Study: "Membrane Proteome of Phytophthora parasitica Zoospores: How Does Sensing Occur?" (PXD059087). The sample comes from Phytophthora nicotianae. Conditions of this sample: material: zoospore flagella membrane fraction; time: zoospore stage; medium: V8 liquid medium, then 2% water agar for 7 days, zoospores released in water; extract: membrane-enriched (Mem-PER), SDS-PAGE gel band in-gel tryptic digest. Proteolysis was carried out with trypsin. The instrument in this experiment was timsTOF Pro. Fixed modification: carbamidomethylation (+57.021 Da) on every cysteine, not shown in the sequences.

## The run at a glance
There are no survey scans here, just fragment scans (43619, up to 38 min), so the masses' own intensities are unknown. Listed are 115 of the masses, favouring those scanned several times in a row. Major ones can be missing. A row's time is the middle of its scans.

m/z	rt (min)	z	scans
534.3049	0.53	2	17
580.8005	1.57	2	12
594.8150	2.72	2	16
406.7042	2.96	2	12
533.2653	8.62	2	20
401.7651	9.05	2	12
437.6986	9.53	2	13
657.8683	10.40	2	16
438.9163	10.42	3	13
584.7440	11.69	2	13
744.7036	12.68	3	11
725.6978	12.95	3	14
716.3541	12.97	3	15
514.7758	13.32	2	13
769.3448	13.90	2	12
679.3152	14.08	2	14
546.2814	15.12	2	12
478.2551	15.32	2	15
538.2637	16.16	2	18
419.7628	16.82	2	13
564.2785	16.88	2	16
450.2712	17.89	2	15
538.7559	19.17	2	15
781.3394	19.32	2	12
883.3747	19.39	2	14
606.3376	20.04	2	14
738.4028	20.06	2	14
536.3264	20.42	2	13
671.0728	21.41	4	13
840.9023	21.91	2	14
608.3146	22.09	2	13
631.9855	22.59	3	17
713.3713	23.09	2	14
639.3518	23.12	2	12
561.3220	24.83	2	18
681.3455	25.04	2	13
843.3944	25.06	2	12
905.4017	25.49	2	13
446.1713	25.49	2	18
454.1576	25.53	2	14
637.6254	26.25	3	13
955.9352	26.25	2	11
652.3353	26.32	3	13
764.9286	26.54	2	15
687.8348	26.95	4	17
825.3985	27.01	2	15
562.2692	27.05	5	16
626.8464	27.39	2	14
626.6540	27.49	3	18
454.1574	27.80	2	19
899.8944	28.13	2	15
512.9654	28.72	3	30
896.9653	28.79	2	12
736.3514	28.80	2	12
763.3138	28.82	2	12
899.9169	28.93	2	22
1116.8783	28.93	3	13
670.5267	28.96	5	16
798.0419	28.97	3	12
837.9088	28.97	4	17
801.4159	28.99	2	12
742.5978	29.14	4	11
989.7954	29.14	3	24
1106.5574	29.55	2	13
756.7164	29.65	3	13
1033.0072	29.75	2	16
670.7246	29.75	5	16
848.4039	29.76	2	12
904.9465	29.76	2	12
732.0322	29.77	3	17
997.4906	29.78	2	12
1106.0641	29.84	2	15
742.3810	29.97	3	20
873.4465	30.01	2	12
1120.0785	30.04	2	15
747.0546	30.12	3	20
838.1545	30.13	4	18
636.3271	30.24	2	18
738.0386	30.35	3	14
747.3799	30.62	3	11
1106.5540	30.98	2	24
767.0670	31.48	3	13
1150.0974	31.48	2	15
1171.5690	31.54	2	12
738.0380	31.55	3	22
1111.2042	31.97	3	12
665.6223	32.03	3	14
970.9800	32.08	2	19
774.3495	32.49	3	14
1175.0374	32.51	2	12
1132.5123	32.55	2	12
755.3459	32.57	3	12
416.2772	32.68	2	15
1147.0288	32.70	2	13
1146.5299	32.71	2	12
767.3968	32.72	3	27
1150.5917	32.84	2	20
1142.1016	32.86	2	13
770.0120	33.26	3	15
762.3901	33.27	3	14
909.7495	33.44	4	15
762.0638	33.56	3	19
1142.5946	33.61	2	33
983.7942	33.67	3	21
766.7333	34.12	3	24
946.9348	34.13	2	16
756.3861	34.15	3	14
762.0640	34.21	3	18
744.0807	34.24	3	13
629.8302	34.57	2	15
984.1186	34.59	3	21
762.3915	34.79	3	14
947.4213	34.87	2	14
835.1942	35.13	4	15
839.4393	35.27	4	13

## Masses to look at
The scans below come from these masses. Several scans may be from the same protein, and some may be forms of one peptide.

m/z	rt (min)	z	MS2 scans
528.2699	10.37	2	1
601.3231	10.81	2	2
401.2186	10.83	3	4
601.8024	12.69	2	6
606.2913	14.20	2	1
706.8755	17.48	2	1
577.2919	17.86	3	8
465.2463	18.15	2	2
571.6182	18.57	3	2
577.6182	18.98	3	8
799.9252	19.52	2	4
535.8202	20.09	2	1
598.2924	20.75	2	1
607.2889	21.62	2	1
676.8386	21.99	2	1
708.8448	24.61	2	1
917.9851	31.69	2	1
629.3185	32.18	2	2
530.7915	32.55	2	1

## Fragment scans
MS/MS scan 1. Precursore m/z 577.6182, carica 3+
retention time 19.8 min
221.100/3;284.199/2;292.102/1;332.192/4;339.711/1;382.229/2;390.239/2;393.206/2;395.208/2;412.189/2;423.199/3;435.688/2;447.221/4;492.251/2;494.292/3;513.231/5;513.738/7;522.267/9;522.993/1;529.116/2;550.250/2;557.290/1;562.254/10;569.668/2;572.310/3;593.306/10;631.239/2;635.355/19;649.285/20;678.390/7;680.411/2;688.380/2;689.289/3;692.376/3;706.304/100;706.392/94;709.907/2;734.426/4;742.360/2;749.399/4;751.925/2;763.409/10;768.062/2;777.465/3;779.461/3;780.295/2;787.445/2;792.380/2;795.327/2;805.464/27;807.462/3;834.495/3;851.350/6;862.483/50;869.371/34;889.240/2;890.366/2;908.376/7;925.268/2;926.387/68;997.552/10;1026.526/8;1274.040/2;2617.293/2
Candidate sequences:
1) LDHGVLAVGYGSDN(deam)GQK (0.95)
Source protein: Peptidase C1A papain C-terminal domain-containing protein (L917_10703, W2KZW9)
Assigned peaks:
221.100/3 = ?;284.199/2 = VLA internal;292.102/1 = ?;332.192/4 = y3;339.711/1 = ?;382.229/2 = ?;390.239/2 = ?;393.206/2 = ?;395.208/2 = a4;412.189/2 = ?;423.199/3 = b4;435.688/2 = ?;447.221/4 = y4;492.251/2 = ?;494.292/3 = ?;513.231/5 = y10++;513.738/7 = ?;522.267/9 = b5;522.993/1 = ?;529.116/2 = ?;550.250/2 = ?;557.290/1 = ?;562.254/10 = y5;569.668/2 = ?;572.310/3 = ?;593.306/10 = ?;631.239/2 = ?;635.355/19 = b6;649.285/20 = y6;678.390/7 = ?;680.411/2 = ?;688.380/2 = b7-H2O;689.289/3 = y7-NH3;692.376/3 = ?;706.304/100 = y7;706.392/94 = b7;709.907/2 = ?;734.426/4 = ?;742.360/2 = ?;749.399/4 = ?;751.925/2 = ?;763.409/10 = ?;768.062/2 = ?;777.465/3 = a8;779.461/3 = ?;780.295/2 = ?;787.445/2 = b8-H2O;792.380/2 = ?;795.327/2 = ?;805.464/27 = b8;807.462/3 = ?;834.495/3 = ?;851.350/6 = y8-H2O;862.483/50 = b9;869.371/34 = y8;889.240/2 = ?;890.366/2 = ?;908.376/7 = y9-H2O;925.268/2 = ?;926.387/68 = y9;997.552/10 = ?;1026.526/8 = ?;1274.040/2 = ?;2617.293/2 = ?

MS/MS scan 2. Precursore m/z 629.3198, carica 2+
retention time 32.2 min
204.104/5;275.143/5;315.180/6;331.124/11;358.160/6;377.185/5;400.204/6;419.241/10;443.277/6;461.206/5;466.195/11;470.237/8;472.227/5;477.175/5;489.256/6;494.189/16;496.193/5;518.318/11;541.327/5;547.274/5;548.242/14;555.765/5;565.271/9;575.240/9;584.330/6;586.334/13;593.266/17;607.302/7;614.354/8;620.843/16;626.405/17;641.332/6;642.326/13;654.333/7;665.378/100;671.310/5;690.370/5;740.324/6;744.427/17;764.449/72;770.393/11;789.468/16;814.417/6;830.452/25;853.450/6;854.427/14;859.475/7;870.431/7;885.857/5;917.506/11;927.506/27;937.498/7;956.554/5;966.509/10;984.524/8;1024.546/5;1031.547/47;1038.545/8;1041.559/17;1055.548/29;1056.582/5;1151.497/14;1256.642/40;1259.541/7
Candidate sequences:
1) SENYVFVFPR (0.99)
Source protein: Rho GDP-dissociation inhibitor (L917_07407, W2LDE5)
Assigned peaks:
204.104/5 = ?;275.143/5 = ?;315.180/6 = ?;331.124/11 = b3;358.160/6 = ?;377.185/5 = NYV internal;400.204/6 = ?;419.241/10 = y3;443.277/6 = ?;461.206/5 = ?;466.195/11 = a4;470.237/8 = ?;472.227/5 = ?;477.175/5 = ?;489.256/6 = ?;494.189/16 = b4;496.193/5 = ?;518.318/11 = y4;541.327/5 = ?;547.274/5 = ?;548.242/14 = ?;555.765/5 = ?;565.271/9 = ?;575.240/9 = b5-H2O;584.330/6 = ?;586.334/13 = ?;593.266/17 = b5;607.302/7 = ?;614.354/8 = ?;620.843/16 = ?;626.405/17 = ?;641.332/6 = ?;642.326/13 = ?;654.333/7 = ?;665.378/100 = y5;671.310/5 = ?;690.370/5 = ?;740.324/6 = b6;744.427/17 = ?;764.449/72 = y6;770.393/11 = ?;789.468/16 = ?;814.417/6 = ?;830.452/25 = ?;853.450/6 = ?;854.427/14 = ?;859.475/7 = ?;870.431/7 = ?;885.857/5 = ?;917.506/11 = ?;927.506/27 = y7;937.498/7 = ?;956.554/5 = ?;966.509/10 = ?;984.524/8 = ?;1024.546/5 = ?;1031.547/47 = ?;1038.545/8 = ?;1041.559/17 = y8;1055.548/29 = ?;1056.582/5 = ?;1151.497/14 = ?;1256.642/40 = ?;1259.541/7 = ?

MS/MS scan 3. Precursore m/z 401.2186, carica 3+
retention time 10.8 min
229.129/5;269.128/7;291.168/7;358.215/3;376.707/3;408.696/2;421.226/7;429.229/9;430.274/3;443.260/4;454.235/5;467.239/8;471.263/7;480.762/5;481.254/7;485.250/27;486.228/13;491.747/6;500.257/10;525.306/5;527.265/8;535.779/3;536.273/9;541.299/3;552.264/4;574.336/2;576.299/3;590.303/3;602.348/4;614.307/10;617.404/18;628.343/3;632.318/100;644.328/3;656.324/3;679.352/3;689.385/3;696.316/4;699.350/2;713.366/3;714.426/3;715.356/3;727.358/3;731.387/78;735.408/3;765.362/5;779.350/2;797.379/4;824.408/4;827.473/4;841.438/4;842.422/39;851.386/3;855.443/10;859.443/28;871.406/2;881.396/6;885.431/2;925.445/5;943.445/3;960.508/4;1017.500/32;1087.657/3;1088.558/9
Candidate sequences:
1) LAGTQVFGHSGK (0.99)
Source protein: Peptidase C1A papain C-terminal domain-containing protein (L917_10703, W2KZW9)
Assigned peaks:
229.129/5 = ?;269.128/7 = ?;291.168/7 = y3;358.215/3 = ?;376.707/3 = ?;408.696/2 = ?;421.226/7 = y8-H2O++;429.229/9 = ?;430.274/3 = ?;443.260/4 = ?;454.235/5 = b5-NH3;467.239/8 = y5-H2O;471.263/7 = b5;480.762/5 = ?;481.254/7 = ?;485.250/27 = y5;486.228/13 = ?;491.747/6 = ?;500.257/10 = y10-H2O++;525.306/5 = ?;527.265/8 = ?;535.779/3 = y11-H2O++;536.273/9 = y11-NH3++;541.299/3 = ?;552.264/4 = ?;574.336/2 = ?;576.299/3 = ?;590.303/3 = ?;602.348/4 = ?;614.307/10 = y6-H2O;617.404/18 = ?;628.343/3 = ?;632.318/100 = y6;644.328/3 = ?;656.324/3 = ?;679.352/3 = ?;689.385/3 = ?;696.316/4 = ?;699.350/2 = ?;713.366/3 = y7-H2O;714.426/3 = ?;715.356/3 = ?;727.358/3 = ?;731.387/78 = y7;735.408/3 = ?;765.362/5 = ?;779.350/2 = ?;797.379/4 = ?;824.408/4 = ?;827.473/4 = ?;841.438/4 = y8-H2O;842.422/39 = y8-NH3;851.386/3 = ?;855.443/10 = ?;859.443/28 = y8;871.406/2 = ?;881.396/6 = ?;885.431/2 = ?;925.445/5 = ?;943.445/3 = ?;960.508/4 = y9;1017.500/32 = y10;1087.657/3 = ?;1088.558/9 = y11

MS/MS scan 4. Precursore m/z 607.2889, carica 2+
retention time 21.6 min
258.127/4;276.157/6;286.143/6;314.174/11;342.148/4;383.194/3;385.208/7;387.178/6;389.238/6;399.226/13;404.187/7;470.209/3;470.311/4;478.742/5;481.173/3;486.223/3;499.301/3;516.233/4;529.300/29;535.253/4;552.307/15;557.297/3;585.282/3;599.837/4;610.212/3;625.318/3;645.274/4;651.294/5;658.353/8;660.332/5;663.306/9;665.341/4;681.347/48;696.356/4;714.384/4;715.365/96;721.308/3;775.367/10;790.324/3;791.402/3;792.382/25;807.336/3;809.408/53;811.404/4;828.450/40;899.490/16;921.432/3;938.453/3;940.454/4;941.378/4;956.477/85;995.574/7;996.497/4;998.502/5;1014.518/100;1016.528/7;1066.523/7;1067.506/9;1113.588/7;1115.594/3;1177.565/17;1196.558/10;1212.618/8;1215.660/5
Candidate sequences:
1) EQFQEYLEK (0.99)
Source protein: Chromo domain-containing protein (AM587_10014920, A0A0W8C3K2)
Assigned peaks:
258.127/4 = ?;276.157/6 = y2;286.143/6 = ?;314.174/11 = ?;342.148/4 = ?;383.194/3 = ?;385.208/7 = ?;387.178/6 = ?;389.238/6 = y3;399.226/13 = ?;404.187/7 = ?;470.209/3 = ?;470.311/4 = ?;478.742/5 = y7++;481.173/3 = ?;486.223/3 = ?;499.301/3 = ?;516.233/4 = ?;529.300/29 = ?;535.253/4 = ?;552.307/15 = y4;557.297/3 = ?;585.282/3 = ?;599.837/4 = ?;610.212/3 = ?;625.318/3 = ?;645.274/4 = ?;651.294/5 = ?;658.353/8 = ?;660.332/5 = ?;663.306/9 = ?;665.341/4 = ?;681.347/48 = y5;696.356/4 = ?;714.384/4 = ?;715.365/96 = ?;721.308/3 = ?;775.367/10 = ?;790.324/3 = ?;791.402/3 = y6-H2O;792.382/25 = y6-NH3;807.336/3 = b6-H2O;809.408/53 = y6;811.404/4 = ?;828.450/40 = ?;899.490/16 = ?;921.432/3 = ?;938.453/3 = ?;940.454/4 = ?;941.378/4 = ?;956.477/85 = y7;995.574/7 = ?;996.497/4 = ?;998.502/5 = ?;1014.518/100 = ?;1016.528/7 = ?;1066.523/7 = y8-H2O;1067.506/9 = y8-NH3;1113.588/7 = ?;1115.594/3 = ?;1177.565/17 = ?;1196.558/10 = ?;1212.618/8 = ?;1215.660/5 = ?
Another precursor seems to contribute: VVDALGQPIDGK, charge 2, m/z 606.34; its peaks: 314.174 b3, 385.208 b4, 529.300 y5, 714.384 y7

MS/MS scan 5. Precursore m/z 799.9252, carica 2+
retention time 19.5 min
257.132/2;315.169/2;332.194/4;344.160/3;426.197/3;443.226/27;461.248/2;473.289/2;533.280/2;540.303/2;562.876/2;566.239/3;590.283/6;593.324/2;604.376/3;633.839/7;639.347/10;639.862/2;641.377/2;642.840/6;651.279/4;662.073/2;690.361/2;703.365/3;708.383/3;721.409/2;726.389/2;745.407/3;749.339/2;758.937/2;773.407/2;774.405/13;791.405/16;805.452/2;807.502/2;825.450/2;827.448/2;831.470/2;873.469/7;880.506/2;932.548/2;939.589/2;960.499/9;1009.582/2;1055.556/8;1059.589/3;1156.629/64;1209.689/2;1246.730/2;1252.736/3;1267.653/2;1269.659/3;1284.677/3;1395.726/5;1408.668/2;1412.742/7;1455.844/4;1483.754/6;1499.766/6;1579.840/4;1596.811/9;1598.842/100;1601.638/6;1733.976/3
Candidate sequences:
1) VSQQPVSVAIEADQK (0.99)
Source protein: Peptidase C1A papain C-terminal domain-containing protein (L917_10703, W2KZW9)
Assigned peaks:
257.132/2 = ?;315.169/2 = b3;332.194/4 = ?;344.160/3 = SQQ internal;426.197/3 = b4-NH3;443.226/27 = b4;461.248/2 = ?;473.289/2 = ?;533.280/2 = ?;540.303/2 = ?;562.876/2 = ?;566.239/3 = ?;590.283/6 = y5;593.324/2 = ?;604.376/3 = ?;633.839/7 = y12-H2O++;639.347/10 = b6;639.862/2 = ?;641.377/2 = ?;642.840/6 = y12++;651.279/4 = ?;662.073/2 = ?;690.361/2 = ?;703.365/3 = y6;708.383/3 = ?;721.409/2 = ?;726.389/2 = b7;745.407/3 = ?;749.339/2 = ?;758.937/2 = ?;773.407/2 = ?;774.405/13 = y7;791.405/16 = precursor-NH3++;805.452/2 = ?;807.502/2 = ?;825.450/2 = b8;827.448/2 = ?;831.470/2 = ?;873.469/7 = y8;880.506/2 = ?;932.548/2 = ?;939.589/2 = ?;960.499/9 = y9;1009.582/2 = b10;1055.556/8 = ?;1059.589/3 = y10;1156.629/64 = y11;1209.689/2 = ?;1246.730/2 = ?;1252.736/3 = ?;1267.653/2 = y12-NH3;1269.659/3 = ?;1284.677/3 = y12;1395.726/5 = y13-NH3;1408.668/2 = ?;1412.742/7 = y13;1455.844/4 = ?;1483.754/6 = ?;1499.766/6 = y14;1579.840/4 = ?;1596.811/9 = ?;1598.842/100 = precursor;1601.638/6 = ?;1733.976/3 = ?

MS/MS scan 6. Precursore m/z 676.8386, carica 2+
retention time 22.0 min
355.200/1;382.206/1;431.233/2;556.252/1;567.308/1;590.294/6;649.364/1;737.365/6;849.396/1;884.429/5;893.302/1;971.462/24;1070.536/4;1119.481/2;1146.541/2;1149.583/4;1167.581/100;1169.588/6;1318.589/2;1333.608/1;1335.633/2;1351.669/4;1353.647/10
Candidate sequences:
1) GQPVSFFGNGNTK (0.99)
Source protein: Peptidase C1A papain C-terminal domain-containing protein (L917_10703, W2KZW9)
Assigned peaks:
355.200/1 = ?;382.206/1 = b4;431.233/2 = PVSF internal;556.252/1 = ?;567.308/1 = ?;590.294/6 = y6;649.364/1 = ?;737.365/6 = y7;849.396/1 = ?;884.429/5 = y8;893.302/1 = ?;971.462/24 = y9;1070.536/4 = y10;1119.481/2 = ?;1146.541/2 = ?;1149.583/4 = y11-H2O;1167.581/100 = y11;1169.588/6 = ?;1318.589/2 = ?;1333.608/1 = ?;1335.633/2 = ?;1351.669/4 = ?;1353.647/10 = ?

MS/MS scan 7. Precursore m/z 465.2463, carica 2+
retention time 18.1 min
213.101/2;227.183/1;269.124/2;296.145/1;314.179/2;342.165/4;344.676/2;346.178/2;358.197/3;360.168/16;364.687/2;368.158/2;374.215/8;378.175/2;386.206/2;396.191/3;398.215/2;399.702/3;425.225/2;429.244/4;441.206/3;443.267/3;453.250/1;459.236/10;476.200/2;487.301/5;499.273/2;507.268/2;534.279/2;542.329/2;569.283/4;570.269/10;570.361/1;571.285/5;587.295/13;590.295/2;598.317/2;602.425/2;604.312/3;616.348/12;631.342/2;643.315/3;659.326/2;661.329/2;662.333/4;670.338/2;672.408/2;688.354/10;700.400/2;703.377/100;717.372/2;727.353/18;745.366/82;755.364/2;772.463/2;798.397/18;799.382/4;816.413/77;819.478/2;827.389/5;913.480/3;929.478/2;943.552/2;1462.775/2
Against scan 3, the neutral mass is about 272.16 Da lighter. Moved by the same mass: that scan's y5 to 213.101 (y2 here), y6 to 360.168 (y3 here), y7 to 459.236 (y4 here), y8 to 587.295 (y5 here), y9 to 688.354 (y6 here).
Candidate sequences:
1) LAGTQVFGH (0.99)
Source protein: Peptidase C1A papain C-terminal domain-containing protein (L917_10703, W2KZW9)
Assigned peaks:
213.101/2 = y2;227.183/1 = ?;269.124/2 = ?;296.145/1 = ?;314.179/2 = ?;342.165/4 = ?;344.676/2 = y6++;346.178/2 = ?;358.197/3 = ?;360.168/16 = y3;364.687/2 = ?;368.158/2 = ?;374.215/8 = ?;378.175/2 = ?;386.206/2 = GTQV internal;396.191/3 = ?;398.215/2 = ?;399.702/3 = y8-H2O++;425.225/2 = ?;429.244/4 = ?;441.206/3 = ?;443.267/3 = ?;453.250/1 = b5-H2O;459.236/10 = y4;476.200/2 = ?;487.301/5 = ?;499.273/2 = ?;507.268/2 = ?;534.279/2 = ?;542.329/2 = ?;569.283/4 = ?;570.269/10 = y5-NH3;570.361/1 = ?;571.285/5 = ?;587.295/13 = y5;590.295/2 = ?;598.317/2 = ?;602.425/2 = ?;604.312/3 = ?;616.348/12 = ?;631.342/2 = ?;643.315/3 = ?;659.326/2 = ?;661.329/2 = ?;662.333/4 = ?;670.338/2 = y6-H2O;672.408/2 = ?;688.354/10 = y6;700.400/2 = ?;703.377/100 = ?;717.372/2 = ?;727.353/18 = y7-H2O;745.366/82 = y7;755.364/2 = ?;772.463/2 = ?;798.397/18 = y8-H2O;799.382/4 = y8-NH3;816.413/77 = y8;819.478/2 = ?;827.389/5 = ?;913.480/3 = ?;929.478/2 = ?;943.552/2 = ?;1462.775/2 = ?

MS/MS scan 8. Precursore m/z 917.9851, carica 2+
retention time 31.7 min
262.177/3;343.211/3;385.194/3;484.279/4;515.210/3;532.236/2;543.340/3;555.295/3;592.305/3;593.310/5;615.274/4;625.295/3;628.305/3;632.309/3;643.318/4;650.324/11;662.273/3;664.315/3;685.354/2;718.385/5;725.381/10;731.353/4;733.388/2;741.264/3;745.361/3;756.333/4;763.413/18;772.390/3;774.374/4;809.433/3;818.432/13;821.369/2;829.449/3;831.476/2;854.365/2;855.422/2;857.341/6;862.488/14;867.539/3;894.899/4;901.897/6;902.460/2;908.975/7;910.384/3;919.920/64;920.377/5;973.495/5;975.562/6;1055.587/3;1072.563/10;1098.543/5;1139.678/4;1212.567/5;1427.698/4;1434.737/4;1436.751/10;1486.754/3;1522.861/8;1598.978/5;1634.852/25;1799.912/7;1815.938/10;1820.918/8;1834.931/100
Candidate sequences:
1) TVLSTNDEIVLGSYAPR (0.99)
Source protein: Rho GDP-dissociation inhibitor (L917_07407, W2LDE5)
Assigned peaks:
262.177/3 = ?;343.211/3 = y3;385.194/3 = ?;484.279/4 = b5-H2O;515.210/3 = ?;532.236/2 = ?;543.340/3 = ?;555.295/3 = ?;592.305/3 = ?;593.310/5 = y5;615.274/4 = ?;625.295/3 = ?;628.305/3 = ?;632.309/3 = y6-H2O;643.318/4 = ?;650.324/11 = y6;662.273/3 = ?;664.315/3 = ?;685.354/2 = ?;718.385/5 = ?;725.381/10 = ?;731.353/4 = b7;733.388/2 = ?;741.264/3 = ?;745.361/3 = ?;756.333/4 = ?;763.413/18 = y7;772.390/3 = ?;774.374/4 = ?;809.433/3 = ?;818.432/13 = ?;821.369/2 = ?;829.449/3 = ?;831.476/2 = ?;854.365/2 = ?;855.422/2 = ?;857.341/6 = ?;862.488/14 = y8;867.539/3 = ?;894.899/4 = ?;901.897/6 = ?;902.460/2 = ?;908.975/7 = precursor-H2O++;910.384/3 = ?;919.920/64 = ?;920.377/5 = ?;973.495/5 = b9;975.562/6 = y9;1055.587/3 = ?;1072.563/10 = b10;1098.543/5 = ?;1139.678/4 = ?;1212.567/5 = ?;1427.698/4 = ?;1434.737/4 = y13;1436.751/10 = ?;1486.754/3 = ?;1522.861/8 = ?;1598.978/5 = ?;1634.852/25 = y15;1799.912/7 = ?;1815.938/10 = ?;1820.918/8 = ?;1834.931/100 = ?

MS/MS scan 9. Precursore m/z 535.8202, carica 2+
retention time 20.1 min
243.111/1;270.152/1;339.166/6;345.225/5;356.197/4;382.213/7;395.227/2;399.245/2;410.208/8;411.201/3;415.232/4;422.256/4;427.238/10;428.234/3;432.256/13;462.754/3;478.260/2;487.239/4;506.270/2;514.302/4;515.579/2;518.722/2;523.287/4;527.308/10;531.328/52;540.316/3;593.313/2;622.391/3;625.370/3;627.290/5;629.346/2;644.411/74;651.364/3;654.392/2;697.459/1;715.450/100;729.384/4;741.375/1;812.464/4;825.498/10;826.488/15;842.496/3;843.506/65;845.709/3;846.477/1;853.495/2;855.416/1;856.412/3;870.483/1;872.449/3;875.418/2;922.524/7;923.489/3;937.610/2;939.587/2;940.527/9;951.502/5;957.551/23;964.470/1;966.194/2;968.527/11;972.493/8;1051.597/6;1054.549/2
Candidate sequences:
1) INQAIVSGLR (0.99)
Source protein: Rho GDP-dissociation inhibitor (L917_07407, W2LDE5)
Assigned peaks:
243.111/1 = NQ internal;270.152/1 = ?;339.166/6 = b3-NH3;345.225/5 = y3;356.197/4 = b3;382.213/7 = ?;395.227/2 = ?;399.245/2 = ?;410.208/8 = b4-NH3;411.201/3 = ?;415.232/4 = y4-NH3;422.256/4 = y8++;427.238/10 = b4;428.234/3 = ?;432.256/13 = y4;462.754/3 = ?;478.260/2 = ?;487.239/4 = ?;506.270/2 = ?;514.302/4 = y5-NH3;515.579/2 = ?;518.722/2 = ?;523.287/4 = b5-NH3;527.308/10 = precursor-NH3++;531.328/52 = y5;540.316/3 = b5;593.313/2 = ?;622.391/3 = ?;625.370/3 = ?;627.290/5 = ?;629.346/2 = ?;644.411/74 = y6;651.364/3 = ?;654.392/2 = ?;697.459/1 = ?;715.450/100 = y7;729.384/4 = ?;741.375/1 = ?;812.464/4 = ?;825.498/10 = y8-H2O;826.488/15 = y8-NH3;842.496/3 = ?;843.506/65 = y8;845.709/3 = ?;846.477/1 = ?;853.495/2 = ?;855.416/1 = ?;856.412/3 = ?;870.483/1 = ?;872.449/3 = ?;875.418/2 = ?;922.524/7 = ?;923.489/3 = ?;937.610/2 = ?;939.587/2 = ?;940.527/9 = y9-NH3;951.502/5 = ?;957.551/23 = y9;964.470/1 = ?;966.194/2 = ?;968.527/11 = ?;972.493/8 = ?;1051.597/6 = ?;1054.549/2 = ?

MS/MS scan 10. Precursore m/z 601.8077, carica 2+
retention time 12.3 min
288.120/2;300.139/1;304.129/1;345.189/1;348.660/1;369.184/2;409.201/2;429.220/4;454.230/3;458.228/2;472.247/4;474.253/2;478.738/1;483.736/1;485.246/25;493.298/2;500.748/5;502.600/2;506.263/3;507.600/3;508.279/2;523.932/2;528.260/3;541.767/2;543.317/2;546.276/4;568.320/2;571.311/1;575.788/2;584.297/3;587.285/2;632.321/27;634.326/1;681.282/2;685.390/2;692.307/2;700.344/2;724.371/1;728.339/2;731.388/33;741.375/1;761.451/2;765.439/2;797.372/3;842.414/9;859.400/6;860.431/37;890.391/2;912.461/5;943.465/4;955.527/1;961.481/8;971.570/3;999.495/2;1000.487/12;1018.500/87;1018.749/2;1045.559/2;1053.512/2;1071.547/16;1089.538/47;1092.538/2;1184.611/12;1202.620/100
Against scan 3, the neutral mass is about 0.97 Da heavier. Recurring here: scan 3's y5, y6 and y7. Moved by the same mass: scan 3's y9 to 961.481, y11 to 1089.538.
Candidate sequences:
1) LAGTQ(deam)VFGHSGK (0.90)
Source protein: Peptidase C1A papain C-terminal domain-containing protein (L917_10703, W2KZW9)
Assigned peaks:
288.120/2 = GTQ(deam) internal;300.139/1 = ?;304.129/1 = ?;345.189/1 = ?;348.660/1 = ?;369.184/2 = ?;409.201/2 = ?;429.220/4 = ?;454.230/3 = b5-H2O;458.228/2 = ?;472.247/4 = b5;474.253/2 = ?;478.738/1 = ?;483.736/1 = ?;485.246/25 = y5;493.298/2 = ?;500.748/5 = y10-H2O++;502.600/2 = ?;506.263/3 = ?;507.600/3 = ?;508.279/2 = ?;523.932/2 = ?;528.260/3 = ?;541.767/2 = ?;543.317/2 = a6;546.276/4 = ?;568.320/2 = ?;571.311/1 = b6;575.788/2 = ?;584.297/3 = ?;587.285/2 = ?;632.321/27 = y6;634.326/1 = ?;681.282/2 = ?;685.390/2 = ?;692.307/2 = ?;700.344/2 = ?;724.371/1 = ?;728.339/2 = ?;731.388/33 = y7;741.375/1 = ?;761.451/2 = ?;765.439/2 = ?;797.372/3 = ?;842.414/9 = y8-H2O;859.400/6 = ?;860.431/37 = y8;890.391/2 = ?;912.461/5 = b9;943.465/4 = y9-H2O;955.527/1 = ?;961.481/8 = y9;971.570/3 = ?;999.495/2 = b10;1000.487/12 = y10-H2O;1018.500/87 = y10;1018.749/2 = ?;1045.559/2 = ?;1053.512/2 = ?;1071.547/16 = ?;1089.538/47 = y11;1092.538/2 = ?;1184.611/12 = ?;1202.620/100 = precursor

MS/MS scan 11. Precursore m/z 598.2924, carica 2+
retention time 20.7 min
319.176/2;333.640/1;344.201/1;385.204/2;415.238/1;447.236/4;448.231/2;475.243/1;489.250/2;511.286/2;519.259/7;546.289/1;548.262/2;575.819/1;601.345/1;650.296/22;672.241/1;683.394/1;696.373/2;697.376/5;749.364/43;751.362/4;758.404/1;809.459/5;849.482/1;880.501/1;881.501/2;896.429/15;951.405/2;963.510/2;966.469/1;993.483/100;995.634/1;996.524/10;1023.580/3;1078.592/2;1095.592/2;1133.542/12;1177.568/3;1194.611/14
Candidate sequences:
1) TTPFVMAEGSR (0.99)
Source protein: Rho GDP-dissociation inhibitor (L917_07407, W2LDE5)
Assigned peaks:
319.176/2 = y3;333.640/1 = ?;344.201/1 = PFV internal;385.204/2 = ?;415.238/1 = ?;447.236/4 = ?;448.231/2 = ?;475.243/1 = PFVM internal;489.250/2 = ?;511.286/2 = ?;519.259/7 = y5;546.289/1 = b5;548.262/2 = ?;575.819/1 = ?;601.345/1 = ?;650.296/22 = y6;672.241/1 = ?;683.394/1 = ?;696.373/2 = ?;697.376/5 = ?;749.364/43 = y7;751.362/4 = ?;758.404/1 = ?;809.459/5 = ?;849.482/1 = ?;880.501/1 = ?;881.501/2 = ?;896.429/15 = y8;951.405/2 = ?;963.510/2 = ?;966.469/1 = ?;993.483/100 = y9;995.634/1 = ?;996.524/10 = ?;1023.580/3 = ?;1078.592/2 = ?;1095.592/2 = ?;1133.542/12 = ?;1177.568/3 = ?;1194.611/14 = ?

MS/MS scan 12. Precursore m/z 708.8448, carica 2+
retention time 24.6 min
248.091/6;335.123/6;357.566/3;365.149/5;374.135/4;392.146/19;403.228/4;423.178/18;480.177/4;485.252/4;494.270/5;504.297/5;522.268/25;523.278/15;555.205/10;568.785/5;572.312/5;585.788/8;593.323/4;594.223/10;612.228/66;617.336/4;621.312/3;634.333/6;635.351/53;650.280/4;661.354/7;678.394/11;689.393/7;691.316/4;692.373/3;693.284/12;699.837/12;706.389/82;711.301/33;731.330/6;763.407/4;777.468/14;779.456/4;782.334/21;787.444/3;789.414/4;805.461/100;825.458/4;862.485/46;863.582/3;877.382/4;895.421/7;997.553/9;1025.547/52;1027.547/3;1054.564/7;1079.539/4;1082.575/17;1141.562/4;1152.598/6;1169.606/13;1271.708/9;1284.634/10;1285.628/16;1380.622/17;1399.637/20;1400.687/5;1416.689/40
Relative to scan 1, this peptide measures about 314.16 Da lighter. The peaks in common include that scan's b5, b6, b7, b8 and b9. Moved by the same mass: scan 1's y5 to 248.091 (y2 here), y6 to 335.123 (y3 here), y7 to 392.146 (y4 here), y8 to 555.205 (y5 here), y9 to 612.228 (y6 here).
Candidate sequences:
1) LDHGVLAVGYGSDN (0.99)
Source protein: Peptidase C1A papain C-terminal domain-containing protein (L917_10703, W2KZW9)
Assigned peaks:
248.091/6 = y2;335.123/6 = y3;357.566/3 = ?;365.149/5 = GYGS internal;374.135/4 = y4-H2O;392.146/19 = y4;403.228/4 = b8++;423.178/18 = ?;480.177/4 = ?;485.252/4 = ?;494.270/5 = ?;504.297/5 = ?;522.268/25 = b5;523.278/15 = ?;555.205/10 = y5;568.785/5 = ?;572.312/5 = ?;585.788/8 = y12-H2O++;593.323/4 = ?;594.223/10 = y6-H2O;612.228/66 = y6;617.336/4 = b6-H2O;621.312/3 = ?;634.333/6 = ?;635.351/53 = b6;650.280/4 = ?;661.354/7 = ?;678.394/11 = a7;689.393/7 = ?;691.316/4 = ?;692.373/3 = ?;693.284/12 = y7-H2O;699.837/12 = precursor-H2O++;706.389/82 = b7;711.301/33 = y7;731.330/6 = ?;763.407/4 = ?;777.468/14 = a8;779.456/4 = ?;782.334/21 = y8;787.444/3 = b8-H2O;789.414/4 = ?;805.461/100 = b8;825.458/4 = ?;862.485/46 = b9;863.582/3 = ?;877.382/4 = ?;895.421/7 = y9;997.553/9 = a10;1025.547/52 = b10;1027.547/3 = ?;1054.564/7 = ?;1079.539/4 = ?;1082.575/17 = b11;1141.562/4 = ?;1152.598/6 = ?;1169.606/13 = b12;1271.708/9 = ?;1284.634/10 = b13;1285.628/16 = b13 iso1;1380.622/17 = ?;1399.637/20 = ?;1400.687/5 = ?;1416.689/40 = precursor

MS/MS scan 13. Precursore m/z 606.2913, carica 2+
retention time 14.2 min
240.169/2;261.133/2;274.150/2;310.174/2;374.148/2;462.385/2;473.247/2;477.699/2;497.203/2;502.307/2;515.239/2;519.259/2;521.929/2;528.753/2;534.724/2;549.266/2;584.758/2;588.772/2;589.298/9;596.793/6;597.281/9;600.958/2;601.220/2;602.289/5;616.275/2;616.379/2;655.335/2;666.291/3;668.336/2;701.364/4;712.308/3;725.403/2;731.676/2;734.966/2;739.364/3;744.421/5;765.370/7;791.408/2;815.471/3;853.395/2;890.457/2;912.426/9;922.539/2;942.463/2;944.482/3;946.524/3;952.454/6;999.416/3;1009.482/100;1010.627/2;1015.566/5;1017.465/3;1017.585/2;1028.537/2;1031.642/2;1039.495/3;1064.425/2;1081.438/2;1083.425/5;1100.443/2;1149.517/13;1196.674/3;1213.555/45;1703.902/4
Compared with scan 11, this peptide measures about 16.00 Da heavier. Recurring here: scan 11's y5. Moved by the same mass: that scan's y6 to 666.291, y7 to 765.370, y8 to 912.426, y9 to 1009.482.
Candidate sequences:
1) TTPFVM(ox)AEGSR (0.95)
Source protein: Rho GDP-dissociation inhibitor (L917_07407, W2LDE5)
Assigned peaks:
240.169/2 = ?;261.133/2 = ?;274.150/2 = ?;310.174/2 = ?;374.148/2 = ?;462.385/2 = ?;473.247/2 = ?;477.699/2 = ?;497.203/2 = ?;502.307/2 = ?;515.239/2 = ?;519.259/2 = y5;521.929/2 = ?;528.753/2 = ?;534.724/2 = ?;549.266/2 = ?;584.758/2 = ?;588.772/2 = ?;589.298/9 = ?;596.793/6 = ?;597.281/9 = precursor-H2O++;600.958/2 = ?;601.220/2 = ?;602.289/5 = y6-CH4SO;616.275/2 = ?;616.379/2 = ?;655.335/2 = ?;666.291/3 = y6;668.336/2 = ?;701.364/4 = y7-CH4SO;712.308/3 = ?;725.403/2 = ?;731.676/2 = ?;734.966/2 = ?;739.364/3 = ?;744.421/5 = ?;765.370/7 = y7;791.408/2 = ?;815.471/3 = ?;853.395/2 = ?;890.457/2 = ?;912.426/9 = y8;922.539/2 = ?;942.463/2 = ?;944.482/3 = ?;946.524/3 = ?;952.454/6 = ?;999.416/3 = ?;1009.482/100 = y9;1010.627/2 = ?;1015.566/5 = ?;1017.465/3 = ?;1017.585/2 = ?;1028.537/2 = ?;1031.642/2 = ?;1039.495/3 = ?;1064.425/2 = ?;1081.438/2 = ?;1083.425/5 = ?;1100.443/2 = ?;1149.517/13 = ?;1196.674/3 = ?;1213.555/45 = ?;1703.902/4 = ?

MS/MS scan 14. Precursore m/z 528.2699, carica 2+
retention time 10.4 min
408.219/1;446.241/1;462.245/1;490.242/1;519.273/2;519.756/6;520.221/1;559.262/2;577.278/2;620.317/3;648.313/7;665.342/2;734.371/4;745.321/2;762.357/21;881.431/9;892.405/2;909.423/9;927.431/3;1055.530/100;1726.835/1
Candidate sequences:
1) RDFASANFK (0.99)
Source protein: Peptidase C1A papain C-terminal domain-containing protein (L917_10703, W2KZW9)
Assigned peaks:
408.219/1 = ?;446.241/1 = ?;462.245/1 = a4;490.242/1 = b4;519.273/2 = ?;519.756/6 = precursor-NH3++;520.221/1 = ?;559.262/2 = b5-H2O;577.278/2 = b5;620.317/3 = a6;648.313/7 = b6;665.342/2 = ?;734.371/4 = ?;745.321/2 = b7-NH3;762.357/21 = b7;881.431/9 = a8;892.405/2 = b8-NH3;909.423/9 = b8;927.431/3 = ?;1055.530/100 = precursor;1726.835/1 = ?

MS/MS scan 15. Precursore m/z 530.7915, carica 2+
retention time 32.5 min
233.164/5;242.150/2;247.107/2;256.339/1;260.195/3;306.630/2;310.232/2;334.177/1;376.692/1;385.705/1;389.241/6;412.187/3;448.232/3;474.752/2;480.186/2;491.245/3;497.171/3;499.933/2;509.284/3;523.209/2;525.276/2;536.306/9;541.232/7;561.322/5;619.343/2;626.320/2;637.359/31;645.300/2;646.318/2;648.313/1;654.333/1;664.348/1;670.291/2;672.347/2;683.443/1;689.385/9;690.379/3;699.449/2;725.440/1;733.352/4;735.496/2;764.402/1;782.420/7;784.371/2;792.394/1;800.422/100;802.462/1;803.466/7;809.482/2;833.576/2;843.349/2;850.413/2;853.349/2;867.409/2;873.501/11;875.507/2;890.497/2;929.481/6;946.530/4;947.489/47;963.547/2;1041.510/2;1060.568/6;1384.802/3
Candidate sequences:
1) LFYTFEIK (0.99)
Source protein: Rho GDP-dissociation inhibitor (L917_07407, W2LDE5)
Assigned peaks:
233.164/5 = a2;242.150/2 = ?;247.107/2 = ?;256.339/1 = ?;260.195/3 = y2;306.630/2 = ?;310.232/2 = ?;334.177/1 = ?;376.692/1 = ?;385.705/1 = ?;389.241/6 = y3;412.187/3 = FYT internal;448.232/3 = ?;474.752/2 = ?;480.186/2 = ?;491.245/3 = ?;497.171/3 = ?;499.933/2 = ?;509.284/3 = ?;523.209/2 = ?;525.276/2 = b4;536.306/9 = y4;541.232/7 = YTFE internal;561.322/5 = ?;619.343/2 = y5-H2O;626.320/2 = ?;637.359/31 = y5;645.300/2 = ?;646.318/2 = ?;648.313/1 = ?;654.333/1 = b5-H2O;664.348/1 = ?;670.291/2 = ?;672.347/2 = b5;683.443/1 = ?;689.385/9 = ?;690.379/3 = ?;699.449/2 = ?;725.440/1 = ?;733.352/4 = ?;735.496/2 = ?;764.402/1 = ?;782.420/7 = y6-H2O;784.371/2 = ?;792.394/1 = ?;800.422/100 = y6;802.462/1 = ?;803.466/7 = ?;809.482/2 = ?;833.576/2 = ?;843.349/2 = ?;850.413/2 = ?;853.349/2 = ?;867.409/2 = ?;873.501/11 = ?;875.507/2 = ?;890.497/2 = ?;929.481/6 = y7-H2O;946.530/4 = ?;947.489/47 = y7;963.547/2 = ?;1041.510/2 = ?;1060.568/6 = ?;1384.802/3 = ?

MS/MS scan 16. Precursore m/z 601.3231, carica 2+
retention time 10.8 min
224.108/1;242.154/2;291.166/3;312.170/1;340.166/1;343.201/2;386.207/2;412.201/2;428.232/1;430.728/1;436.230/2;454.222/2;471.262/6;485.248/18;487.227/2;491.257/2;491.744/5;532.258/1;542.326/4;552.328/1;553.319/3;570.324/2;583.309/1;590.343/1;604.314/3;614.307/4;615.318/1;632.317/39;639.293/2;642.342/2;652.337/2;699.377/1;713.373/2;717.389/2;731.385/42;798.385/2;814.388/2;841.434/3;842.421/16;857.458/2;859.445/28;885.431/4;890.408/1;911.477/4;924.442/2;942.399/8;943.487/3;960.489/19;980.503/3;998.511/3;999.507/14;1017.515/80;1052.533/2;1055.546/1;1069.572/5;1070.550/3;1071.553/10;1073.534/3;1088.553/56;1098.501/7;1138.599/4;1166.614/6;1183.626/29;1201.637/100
The same neutral mass as scan 3, in a different charge state and at about the same time. Recurring here: scan 3's y3, y5, y6, y7, y8, y9, y10 and y11.
Candidate sequences:
1) LAGTQVFGHSGK (0.99)
Source protein: Peptidase C1A papain C-terminal domain-containing protein (L917_10703, W2KZW9)
Assigned peaks:
224.108/1 = ?;242.154/2 = b3;291.166/3 = y3;312.170/1 = ?;340.166/1 = ?;343.201/2 = b4;386.207/2 = GTQV internal;412.201/2 = ?;428.232/1 = y4;430.728/1 = ?;436.230/2 = ?;454.222/2 = b5-NH3;471.262/6 = b5;485.248/18 = y5;487.227/2 = ?;491.257/2 = ?;491.744/5 = ?;532.258/1 = ?;542.326/4 = ?;552.328/1 = ?;553.319/3 = ?;570.324/2 = b6;583.309/1 = ?;590.343/1 = ?;604.314/3 = ?;614.307/4 = y6-H2O;615.318/1 = ?;632.317/39 = y6;639.293/2 = ?;642.342/2 = ?;652.337/2 = ?;699.377/1 = b7-H2O;713.373/2 = y7-H2O;717.389/2 = b7;731.385/42 = y7;798.385/2 = ?;814.388/2 = ?;841.434/3 = y8-H2O;842.421/16 = y8-NH3;857.458/2 = ?;859.445/28 = y8;885.431/4 = ?;890.408/1 = ?;911.477/4 = b9;924.442/2 = ?;942.399/8 = ?;943.487/3 = ?;960.489/19 = y9;980.503/3 = b10-H2O;998.511/3 = b10;999.507/14 = y10-H2O;1017.515/80 = y10;1052.533/2 = ?;1055.546/1 = b11;1069.572/5 = ?;1070.550/3 = y11-H2O;1071.553/10 = ?;1073.534/3 = ?;1088.553/56 = y11;1098.501/7 = ?;1138.599/4 = ?;1166.614/6 = ?;1183.626/29 = ?;1201.637/100 = precursor

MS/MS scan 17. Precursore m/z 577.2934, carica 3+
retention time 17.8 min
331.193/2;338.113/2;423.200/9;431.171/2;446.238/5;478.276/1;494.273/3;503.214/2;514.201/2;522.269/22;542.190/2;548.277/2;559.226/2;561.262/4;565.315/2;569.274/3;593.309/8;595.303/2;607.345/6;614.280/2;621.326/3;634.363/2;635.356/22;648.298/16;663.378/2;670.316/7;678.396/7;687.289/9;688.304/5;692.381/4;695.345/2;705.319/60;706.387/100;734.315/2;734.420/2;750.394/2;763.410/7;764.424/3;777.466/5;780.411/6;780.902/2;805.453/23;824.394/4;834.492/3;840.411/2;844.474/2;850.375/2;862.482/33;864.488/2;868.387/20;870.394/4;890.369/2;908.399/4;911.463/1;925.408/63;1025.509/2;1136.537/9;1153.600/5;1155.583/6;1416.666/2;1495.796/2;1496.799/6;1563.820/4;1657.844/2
Compared with scan 1, this peptide measures about 0.97 Da lighter. Shared peaks include scan 1's b4, b5, b6, b7, b8 and b9. Shifted by that mass: that scan's y4 to 446.238, y6 to 648.298, y7 to 705.319, y8 to 868.387, y9 to 925.408.
Candidate sequences:
1) LDHGVLAVGYGSDNGQK (0.99)
Source protein: Peptidase C1A papain C-terminal domain-containing protein (L917_10703, W2KZW9)
Assigned peaks:
331.193/2 = ?;338.113/2 = ?;423.200/9 = b4;431.171/2 = ?;446.238/5 = y4;478.276/1 = ?;494.273/3 = a5;503.214/2 = ?;514.201/2 = ?;522.269/22 = b5;542.190/2 = ?;548.277/2 = ?;559.226/2 = ?;561.262/4 = y5;565.315/2 = ?;569.274/3 = ?;593.309/8 = ?;595.303/2 = ?;607.345/6 = ?;614.280/2 = ?;621.326/3 = ?;634.363/2 = ?;635.356/22 = b6;648.298/16 = y6;663.378/2 = ?;670.316/7 = ?;678.396/7 = a7;687.289/9 = ?;688.304/5 = ?;692.381/4 = ?;695.345/2 = ?;705.319/60 = y7;706.387/100 = b7;734.315/2 = ?;734.420/2 = ?;750.394/2 = ?;763.410/7 = ?;764.424/3 = ?;777.466/5 = a8;780.411/6 = ?;780.902/2 = ?;805.453/23 = b8;824.394/4 = ?;834.492/3 = a9;840.411/2 = ?;844.474/2 = b9-H2O;850.375/2 = y8-H2O;862.482/33 = b9;864.488/2 = ?;868.387/20 = y8;870.394/4 = ?;890.369/2 = ?;908.399/4 = ?;911.463/1 = ?;925.408/63 = y9;1025.509/2 = ?;1136.537/9 = ?;1153.600/5 = ?;1155.583/6 = ?;1416.666/2 = ?;1495.796/2 = ?;1496.799/6 = ?;1563.820/4 = ?;1657.844/2 = ?

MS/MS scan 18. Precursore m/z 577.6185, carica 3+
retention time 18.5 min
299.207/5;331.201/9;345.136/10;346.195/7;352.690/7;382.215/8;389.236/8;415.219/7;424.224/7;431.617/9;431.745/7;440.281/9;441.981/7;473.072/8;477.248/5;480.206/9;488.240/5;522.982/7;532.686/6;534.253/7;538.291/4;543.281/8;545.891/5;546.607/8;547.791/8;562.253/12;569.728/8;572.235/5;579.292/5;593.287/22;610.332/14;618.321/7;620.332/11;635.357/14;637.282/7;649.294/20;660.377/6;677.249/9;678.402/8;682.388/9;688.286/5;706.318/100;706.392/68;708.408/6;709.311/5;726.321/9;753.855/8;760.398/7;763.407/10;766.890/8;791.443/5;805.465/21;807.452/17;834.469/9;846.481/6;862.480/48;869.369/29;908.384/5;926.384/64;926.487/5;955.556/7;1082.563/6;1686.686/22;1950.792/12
Same precursor as scan 1. Shared peaks include that scan's b7, b8, b9, y5, y6, y7, y8 and y9.
Candidate sequences:
1) LDHGVLAVGYGSDN(deam)GQK (0.75)
2) LDHGVLAVGYGSDNGQ(deam)K (0.15)
The fragments leave the site open.
Source protein: Peptidase C1A papain C-terminal domain-containing protein (L917_10703, W2KZW9)
Assigned peaks (top candidate):
299.207/5 = ?;331.201/9 = ?;345.136/10 = y7-NH3++;346.195/7 = ?;352.690/7 = ?;382.215/8 = ?;389.236/8 = ?;415.219/7 = ?;424.224/7 = ?;431.617/9 = ?;431.745/7 = b9++;440.281/9 = ?;441.981/7 = ?;473.072/8 = ?;477.248/5 = ?;480.206/9 = ?;488.240/5 = ?;522.982/7 = ?;532.686/6 = ?;534.253/7 = ?;538.291/4 = ?;543.281/8 = ?;545.891/5 = ?;546.607/8 = ?;547.791/8 = ?;562.253/12 = y5;569.728/8 = ?;572.235/5 = ?;579.292/5 = ?;593.287/22 = ?;610.332/14 = ?;618.321/7 = ?;620.332/11 = ?;635.357/14 = b6;637.282/7 = ?;649.294/20 = y6;660.377/6 = ?;677.249/9 = ?;678.402/8 = a7;682.388/9 = ?;688.286/5 = y7-H2O;706.318/100 = y7;706.392/68 = b7;708.408/6 = ?;709.311/5 = ?;726.321/9 = ?;753.855/8 = ?;760.398/7 = ?;763.407/10 = ?;766.890/8 = ?;791.443/5 = ?;805.465/21 = b8;807.452/17 = ?;834.469/9 = ?;846.481/6 = ?;862.480/48 = b9;869.369/29 = y8;908.384/5 = y9-H2O;926.384/64 = y9;926.487/5 = ?;955.556/7 = ?;1082.563/6 = b11;1686.686/22 = ?;1950.792/12 = ?

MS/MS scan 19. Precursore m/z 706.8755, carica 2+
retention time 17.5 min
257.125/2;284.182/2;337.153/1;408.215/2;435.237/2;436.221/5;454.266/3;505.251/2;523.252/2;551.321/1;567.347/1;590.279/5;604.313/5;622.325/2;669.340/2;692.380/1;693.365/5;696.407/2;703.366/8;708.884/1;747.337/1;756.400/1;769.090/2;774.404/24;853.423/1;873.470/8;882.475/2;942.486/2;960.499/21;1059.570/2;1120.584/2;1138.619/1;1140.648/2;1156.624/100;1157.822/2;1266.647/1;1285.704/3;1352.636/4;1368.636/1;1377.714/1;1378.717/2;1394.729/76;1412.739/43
Against scan 5, the neutral mass is about 186.10 Da lighter. Recurring here: scan 5's y5, y6, y7, y8, y9, y10 and y11. Moved by the same mass: scan 5's b4 to 257.125 (b2 here).
Candidate sequences:
1) QQPVSVAIEADQK (0.99)
Source protein: Peptidase C1A papain C-terminal domain-containing protein (L917_10703, W2KZW9)
Assigned peaks:
257.125/2 = b2;284.182/2 = ?;337.153/1 = b3-NH3;408.215/2 = ?;435.237/2 = b4-H2O;436.221/5 = b4-NH3;454.266/3 = PVSVA internal;505.251/2 = ?;523.252/2 = b5-NH3;551.321/1 = ?;567.347/1 = ?;590.279/5 = y5;604.313/5 = ?;622.325/2 = b6-NH3;669.340/2 = ?;692.380/1 = b7-H2O;693.365/5 = b7-NH3;696.407/2 = ?;703.366/8 = y6;708.884/1 = ?;747.337/1 = ?;756.400/1 = ?;769.090/2 = ?;774.404/24 = y7;853.423/1 = ?;873.470/8 = y8;882.475/2 = ?;942.486/2 = y9-H2O;960.499/21 = y9;1059.570/2 = y10;1120.584/2 = ?;1138.619/1 = y11-H2O;1140.648/2 = ?;1156.624/100 = y11;1157.822/2 = ?;1266.647/1 = b12;1285.704/3 = ?;1352.636/4 = ?;1368.636/1 = ?;1377.714/1 = ?;1378.717/2 = ?;1394.729/76 = ?;1412.739/43 = precursor

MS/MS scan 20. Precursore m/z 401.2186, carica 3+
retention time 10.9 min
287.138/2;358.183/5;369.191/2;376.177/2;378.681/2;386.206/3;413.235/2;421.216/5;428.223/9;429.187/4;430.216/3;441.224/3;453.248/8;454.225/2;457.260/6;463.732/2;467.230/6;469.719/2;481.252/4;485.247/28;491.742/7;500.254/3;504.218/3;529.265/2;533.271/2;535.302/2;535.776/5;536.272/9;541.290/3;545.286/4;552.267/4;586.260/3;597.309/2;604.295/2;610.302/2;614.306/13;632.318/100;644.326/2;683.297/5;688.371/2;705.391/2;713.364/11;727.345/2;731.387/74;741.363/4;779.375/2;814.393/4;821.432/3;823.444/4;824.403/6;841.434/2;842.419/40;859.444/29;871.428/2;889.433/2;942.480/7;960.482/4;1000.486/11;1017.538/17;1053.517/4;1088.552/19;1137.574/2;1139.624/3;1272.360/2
The same precursor as scan 3 and at about the same time. Shared peaks include that scan's y5, y6, y7, y8 and y11.
Candidate sequences:
1) LAGTQVFGHSGK (0.99)
Source protein: Peptidase C1A papain C-terminal domain-containing protein (L917_10703, W2KZW9)
Assigned peaks:
287.138/2 = GTQ internal;358.183/5 = ?;369.191/2 = ?;376.177/2 = ?;378.681/2 = ?;386.206/3 = GTQV internal;413.235/2 = ?;421.216/5 = y8-H2O++;428.223/9 = y4;429.187/4 = FGHS internal;430.216/3 = ?;441.224/3 = VFGH internal;453.248/8 = b5-H2O;454.225/2 = b5-NH3;457.260/6 = ?;463.732/2 = ?;467.230/6 = y5-H2O;469.719/2 = ?;481.252/4 = ?;485.247/28 = y5;491.742/7 = ?;500.254/3 = y10-H2O++;504.218/3 = ?;529.265/2 = ?;533.271/2 = ?;535.302/2 = ?;535.776/5 = y11-H2O++;536.272/9 = y11-NH3++;541.290/3 = ?;545.286/4 = ?;552.267/4 = ?;586.260/3 = ?;597.309/2 = ?;604.295/2 = ?;610.302/2 = ?;614.306/13 = y6-H2O;632.318/100 = y6;644.326/2 = ?;683.297/5 = ?;688.371/2 = ?;705.391/2 = ?;713.364/11 = y7-H2O;727.345/2 = ?;731.387/74 = y7;741.363/4 = ?;779.375/2 = ?;814.393/4 = ?;821.432/3 = ?;823.444/4 = ?;824.403/6 = ?;841.434/2 = y8-H2O;842.419/40 = y8-NH3;859.444/29 = y8;871.428/2 = ?;889.433/2 = ?;942.480/7 = y9-H2O;960.482/4 = y9;1000.486/11 = y10-NH3;1017.538/17 = ?;1053.517/4 = ?;1088.552/19 = y11;1137.574/2 = ?;1139.624/3 = ?;1272.360/2 = ?

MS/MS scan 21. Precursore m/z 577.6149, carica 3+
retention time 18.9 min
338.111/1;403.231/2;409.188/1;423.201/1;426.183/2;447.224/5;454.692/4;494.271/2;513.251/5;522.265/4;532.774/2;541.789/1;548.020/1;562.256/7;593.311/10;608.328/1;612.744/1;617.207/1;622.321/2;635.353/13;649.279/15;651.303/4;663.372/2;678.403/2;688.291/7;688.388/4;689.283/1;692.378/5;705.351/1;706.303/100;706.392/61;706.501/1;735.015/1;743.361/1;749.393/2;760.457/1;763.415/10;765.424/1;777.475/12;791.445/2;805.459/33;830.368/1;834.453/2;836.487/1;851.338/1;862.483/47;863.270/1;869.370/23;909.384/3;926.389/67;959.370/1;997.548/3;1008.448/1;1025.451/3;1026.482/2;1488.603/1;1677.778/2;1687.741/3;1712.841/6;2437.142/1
Same precursor as scan 1. Shared peaks include scan 1's b8, b9, y4, y5, y6, y7, y8 and y9.
Candidate sequences:
1) LDHGVLAVGYGSDN(deam)GQK (0.80)
2) LDHGVLAVGYGSDNGQ(deam)K (0.15)
The fragments leave the site open.
Source protein: Peptidase C1A papain C-terminal domain-containing protein (L917_10703, W2KZW9)
Assigned peaks (top candidate):
338.111/1 = ?;403.231/2 = b8++;409.188/1 = DHGV internal;423.201/1 = b4;426.183/2 = y8-H2O++;447.224/5 = y4;454.692/4 = y9-H2O++;494.271/2 = a5;513.251/5 = ?;522.265/4 = b5;532.774/2 = b11-H2O++;541.789/1 = b11++;548.020/1 = ?;562.256/7 = y5;593.311/10 = ?;608.328/1 = ?;612.744/1 = ?;617.207/1 = ?;622.321/2 = ?;635.353/13 = b6;649.279/15 = y6;651.303/4 = ?;663.372/2 = ?;678.403/2 = ?;688.291/7 = y7-H2O;688.388/4 = b7-H2O;689.283/1 = y7-NH3;692.378/5 = ?;705.351/1 = ?;706.303/100 = y7;706.392/61 = b7;706.501/1 = ?;735.015/1 = ?;743.361/1 = y15-NH3++;749.393/2 = ?;760.457/1 = ?;763.415/10 = ?;765.424/1 = ?;777.475/12 = ?;791.445/2 = ?;805.459/33 = b8;830.368/1 = ?;834.453/2 = ?;836.487/1 = ?;851.338/1 = ?;862.483/47 = b9;863.270/1 = ?;869.370/23 = y8;909.384/3 = ?;926.389/67 = y9;959.370/1 = ?;997.548/3 = ?;1008.448/1 = ?;1025.451/3 = y10;1026.482/2 = ?;1488.603/1 = ?;1677.778/2 = ?;1687.741/3 = ?;1712.841/6 = ?;2437.142/1 = ?

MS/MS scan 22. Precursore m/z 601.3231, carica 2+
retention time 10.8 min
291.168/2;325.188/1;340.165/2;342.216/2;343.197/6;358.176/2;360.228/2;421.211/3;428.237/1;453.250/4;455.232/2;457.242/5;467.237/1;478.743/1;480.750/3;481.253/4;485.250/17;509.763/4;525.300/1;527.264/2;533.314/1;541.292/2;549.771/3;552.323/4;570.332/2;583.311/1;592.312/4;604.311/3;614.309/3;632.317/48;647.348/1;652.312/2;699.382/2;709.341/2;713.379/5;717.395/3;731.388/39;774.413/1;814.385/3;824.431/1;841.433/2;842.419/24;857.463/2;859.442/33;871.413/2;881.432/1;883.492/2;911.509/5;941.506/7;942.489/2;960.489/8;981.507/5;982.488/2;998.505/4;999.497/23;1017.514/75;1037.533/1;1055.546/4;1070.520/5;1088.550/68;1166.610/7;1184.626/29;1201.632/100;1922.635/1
Same precursor as scan 16 and at about the same time. Recurring here: that scan's y3, y5, y6, y7, y8, y9, y10 and y11.
Candidate sequences:
1) LAGTQVFGHSGK (0.99)
Source protein: Peptidase C1A papain C-terminal domain-containing protein (L917_10703, W2KZW9)
Assigned peaks:
291.168/2 = y3;325.188/1 = b4-H2O;340.165/2 = ?;342.216/2 = ?;343.197/6 = b4;358.176/2 = AGTQ internal;360.228/2 = ?;421.211/3 = y8-H2O++;428.237/1 = ?;453.250/4 = b5-H2O;455.232/2 = ?;457.242/5 = ?;467.237/1 = y5-H2O;478.743/1 = ?;480.750/3 = y9++;481.253/4 = ?;485.250/17 = y5;509.763/4 = ?;525.300/1 = ?;527.264/2 = ?;533.314/1 = ?;541.292/2 = ?;549.771/3 = ?;552.323/4 = b6-H2O;570.332/2 = b6;583.311/1 = ?;592.312/4 = precursor-H2O++;604.311/3 = ?;614.309/3 = y6-H2O;632.317/48 = y6;647.348/1 = ?;652.312/2 = ?;699.382/2 = b7-H2O;709.341/2 = ?;713.379/5 = y7-H2O;717.395/3 = b7;731.388/39 = y7;774.413/1 = b8;814.385/3 = ?;824.431/1 = ?;841.433/2 = y8-H2O;842.419/24 = y8-NH3;857.463/2 = ?;859.442/33 = y8;871.413/2 = ?;881.432/1 = ?;883.492/2 = ?;911.509/5 = ?;941.506/7 = ?;942.489/2 = y9-H2O;960.489/8 = y9;981.507/5 = ?;982.488/2 = ?;998.505/4 = b10;999.497/23 = y10-H2O;1017.514/75 = y10;1037.533/1 = b11-H2O;1055.546/4 = b11;1070.520/5 = y11-H2O;1088.550/68 = y11;1166.610/7 = ?;1184.626/29 = ?;1201.632/100 = precursor;1922.635/1 = ?

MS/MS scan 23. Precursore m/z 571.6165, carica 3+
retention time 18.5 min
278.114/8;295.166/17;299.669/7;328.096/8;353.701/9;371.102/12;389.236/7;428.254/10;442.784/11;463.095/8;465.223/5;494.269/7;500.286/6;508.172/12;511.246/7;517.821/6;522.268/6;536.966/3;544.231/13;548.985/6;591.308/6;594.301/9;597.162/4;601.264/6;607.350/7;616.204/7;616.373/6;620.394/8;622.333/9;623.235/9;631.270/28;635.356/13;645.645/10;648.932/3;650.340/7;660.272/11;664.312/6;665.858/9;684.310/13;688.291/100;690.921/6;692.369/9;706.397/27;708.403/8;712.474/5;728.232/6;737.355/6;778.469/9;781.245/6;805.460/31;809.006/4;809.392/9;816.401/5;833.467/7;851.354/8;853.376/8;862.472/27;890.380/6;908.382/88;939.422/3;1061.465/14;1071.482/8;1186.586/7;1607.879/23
Candidate sequences:
1) LDHGVLAVGYGSDN(-nh3)GQK (0.45)
2) LDHGVLAVGYGSDNGQ(-nh3)K (0.25)
The fragments leave the site open.
Source protein: Peptidase C1A papain C-terminal domain-containing protein (L917_10703, W2KZW9), if the peptide is right
Assigned peaks (top candidate):
278.114/8 = GYG internal;295.166/17 = ?;299.669/7 = ?;328.096/8 = ?;353.701/9 = b7++;371.102/12 = ?;389.236/7 = ?;428.254/10 = ?;442.784/11 = ?;463.095/8 = ?;465.223/5 = ?;494.269/7 = ?;500.286/6 = ?;508.172/12 = ?;511.246/7 = ?;517.821/6 = ?;522.268/6 = b5;536.966/3 = ?;544.231/13 = y5;548.985/6 = ?;591.308/6 = ?;594.301/9 = ?;597.162/4 = ?;601.264/6 = ?;607.350/7 = ?;616.204/7 = ?;616.373/6 = ?;620.394/8 = ?;622.333/9 = ?;623.235/9 = ?;631.270/28 = y6;635.356/13 = b6;645.645/10 = ?;648.932/3 = ?;650.340/7 = ?;660.272/11 = ?;664.312/6 = ?;665.858/9 = ?;684.310/13 = ?;688.291/100 = y7;690.921/6 = ?;692.369/9 = ?;706.397/27 = b7;708.403/8 = ?;712.474/5 = ?;728.232/6 = ?;737.355/6 = ?;778.469/9 = ?;781.245/6 = ?;805.460/31 = b8;809.006/4 = ?;809.392/9 = ?;816.401/5 = ?;833.467/7 = ?;851.354/8 = y8;853.376/8 = ?;862.472/27 = b9;890.380/6 = y9-H2O;908.382/88 = y9;939.422/3 = ?;1061.465/14 = y11-NH3;1071.482/8 = ?;1186.586/7 = ?;1607.879/23 = ?

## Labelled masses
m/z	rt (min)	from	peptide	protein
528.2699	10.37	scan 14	RDFASANFK	Peptidase C1A papain C-terminal domain-containing protein (W2KZW9)
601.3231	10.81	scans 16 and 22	LAGTQVFGHSGK	Peptidase C1A papain C-terminal domain-containing protein (W2KZW9)
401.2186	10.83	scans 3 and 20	LAGTQVFGHSGK	Peptidase C1A papain C-terminal domain-containing protein (W2KZW9)
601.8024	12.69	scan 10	LAGTQ(deam)VFGHSGK	Peptidase C1A papain C-terminal domain-containing protein (W2KZW9)
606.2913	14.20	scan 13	TTPFVM(ox)AEGSR	Rho GDP-dissociation inhibitor (W2LDE5)
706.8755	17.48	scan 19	QQPVSVAIEADQK	Peptidase C1A papain C-terminal domain-containing protein (W2KZW9)
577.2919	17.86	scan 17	LDHGVLAVGYGSDNGQK	Peptidase C1A papain C-terminal domain-containing protein (W2KZW9)
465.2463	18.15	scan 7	LAGTQVFGH	Peptidase C1A papain C-terminal domain-containing protein (W2KZW9)
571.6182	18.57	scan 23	LDHGVLAVGYGSDN(-nh3)GQK (only a guess)	Peptidase C1A papain C-terminal domain-containing protein (W2KZW9), if the peptide is right
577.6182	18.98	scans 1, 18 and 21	LDHGVLAVGYGSDN(deam)GQK	Peptidase C1A papain C-terminal domain-containing protein (W2KZW9)
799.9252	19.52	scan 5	VSQQPVSVAIEADQK	Peptidase C1A papain C-terminal domain-containing protein (W2KZW9)
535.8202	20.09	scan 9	INQAIVSGLR	Rho GDP-dissociation inhibitor (W2LDE5)
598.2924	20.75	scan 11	TTPFVMAEGSR	Rho GDP-dissociation inhibitor (W2LDE5)
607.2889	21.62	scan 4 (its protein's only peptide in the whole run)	EQFQEYLEK	Chromo domain-containing protein (A0A0W8C3K2) (rests on one peptide)
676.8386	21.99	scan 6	GQPVSFFGNGNTK	Peptidase C1A papain C-terminal domain-containing protein (W2KZW9)
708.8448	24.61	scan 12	LDHGVLAVGYGSDN	Peptidase C1A papain C-terminal domain-containing protein (W2KZW9)
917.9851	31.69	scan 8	TVLSTNDEIVLGSYAPR	Rho GDP-dissociation inhibitor (W2LDE5)
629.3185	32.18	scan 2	SENYVFVFPR	Rho GDP-dissociation inhibitor (W2LDE5)
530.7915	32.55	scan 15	LFYTFEIK	Rho GDP-dissociation inhibitor (W2LDE5)

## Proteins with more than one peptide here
- Scans 1, 3, 5, 6, 7, 10, 12, 14, 16, 17, 18, 19, 20, 21 and 22: 8 peptides of Peptidase C1A papain C-terminal domain-containing protein (L917_10703, W2KZW9). These scans cover residues 241-255, 273-289, 408-429 and 434-445 of its 535 residues. Scan 23 may belong here too.
- Scans 2, 8, 9, 11, 13 and 15: 5 peptides of Rho GDP-dissociation inhibitor (L917_07407, W2LDE5). These scans cover residues 106-116, 125-134, 142-168 and 201-208 of its 210 residues.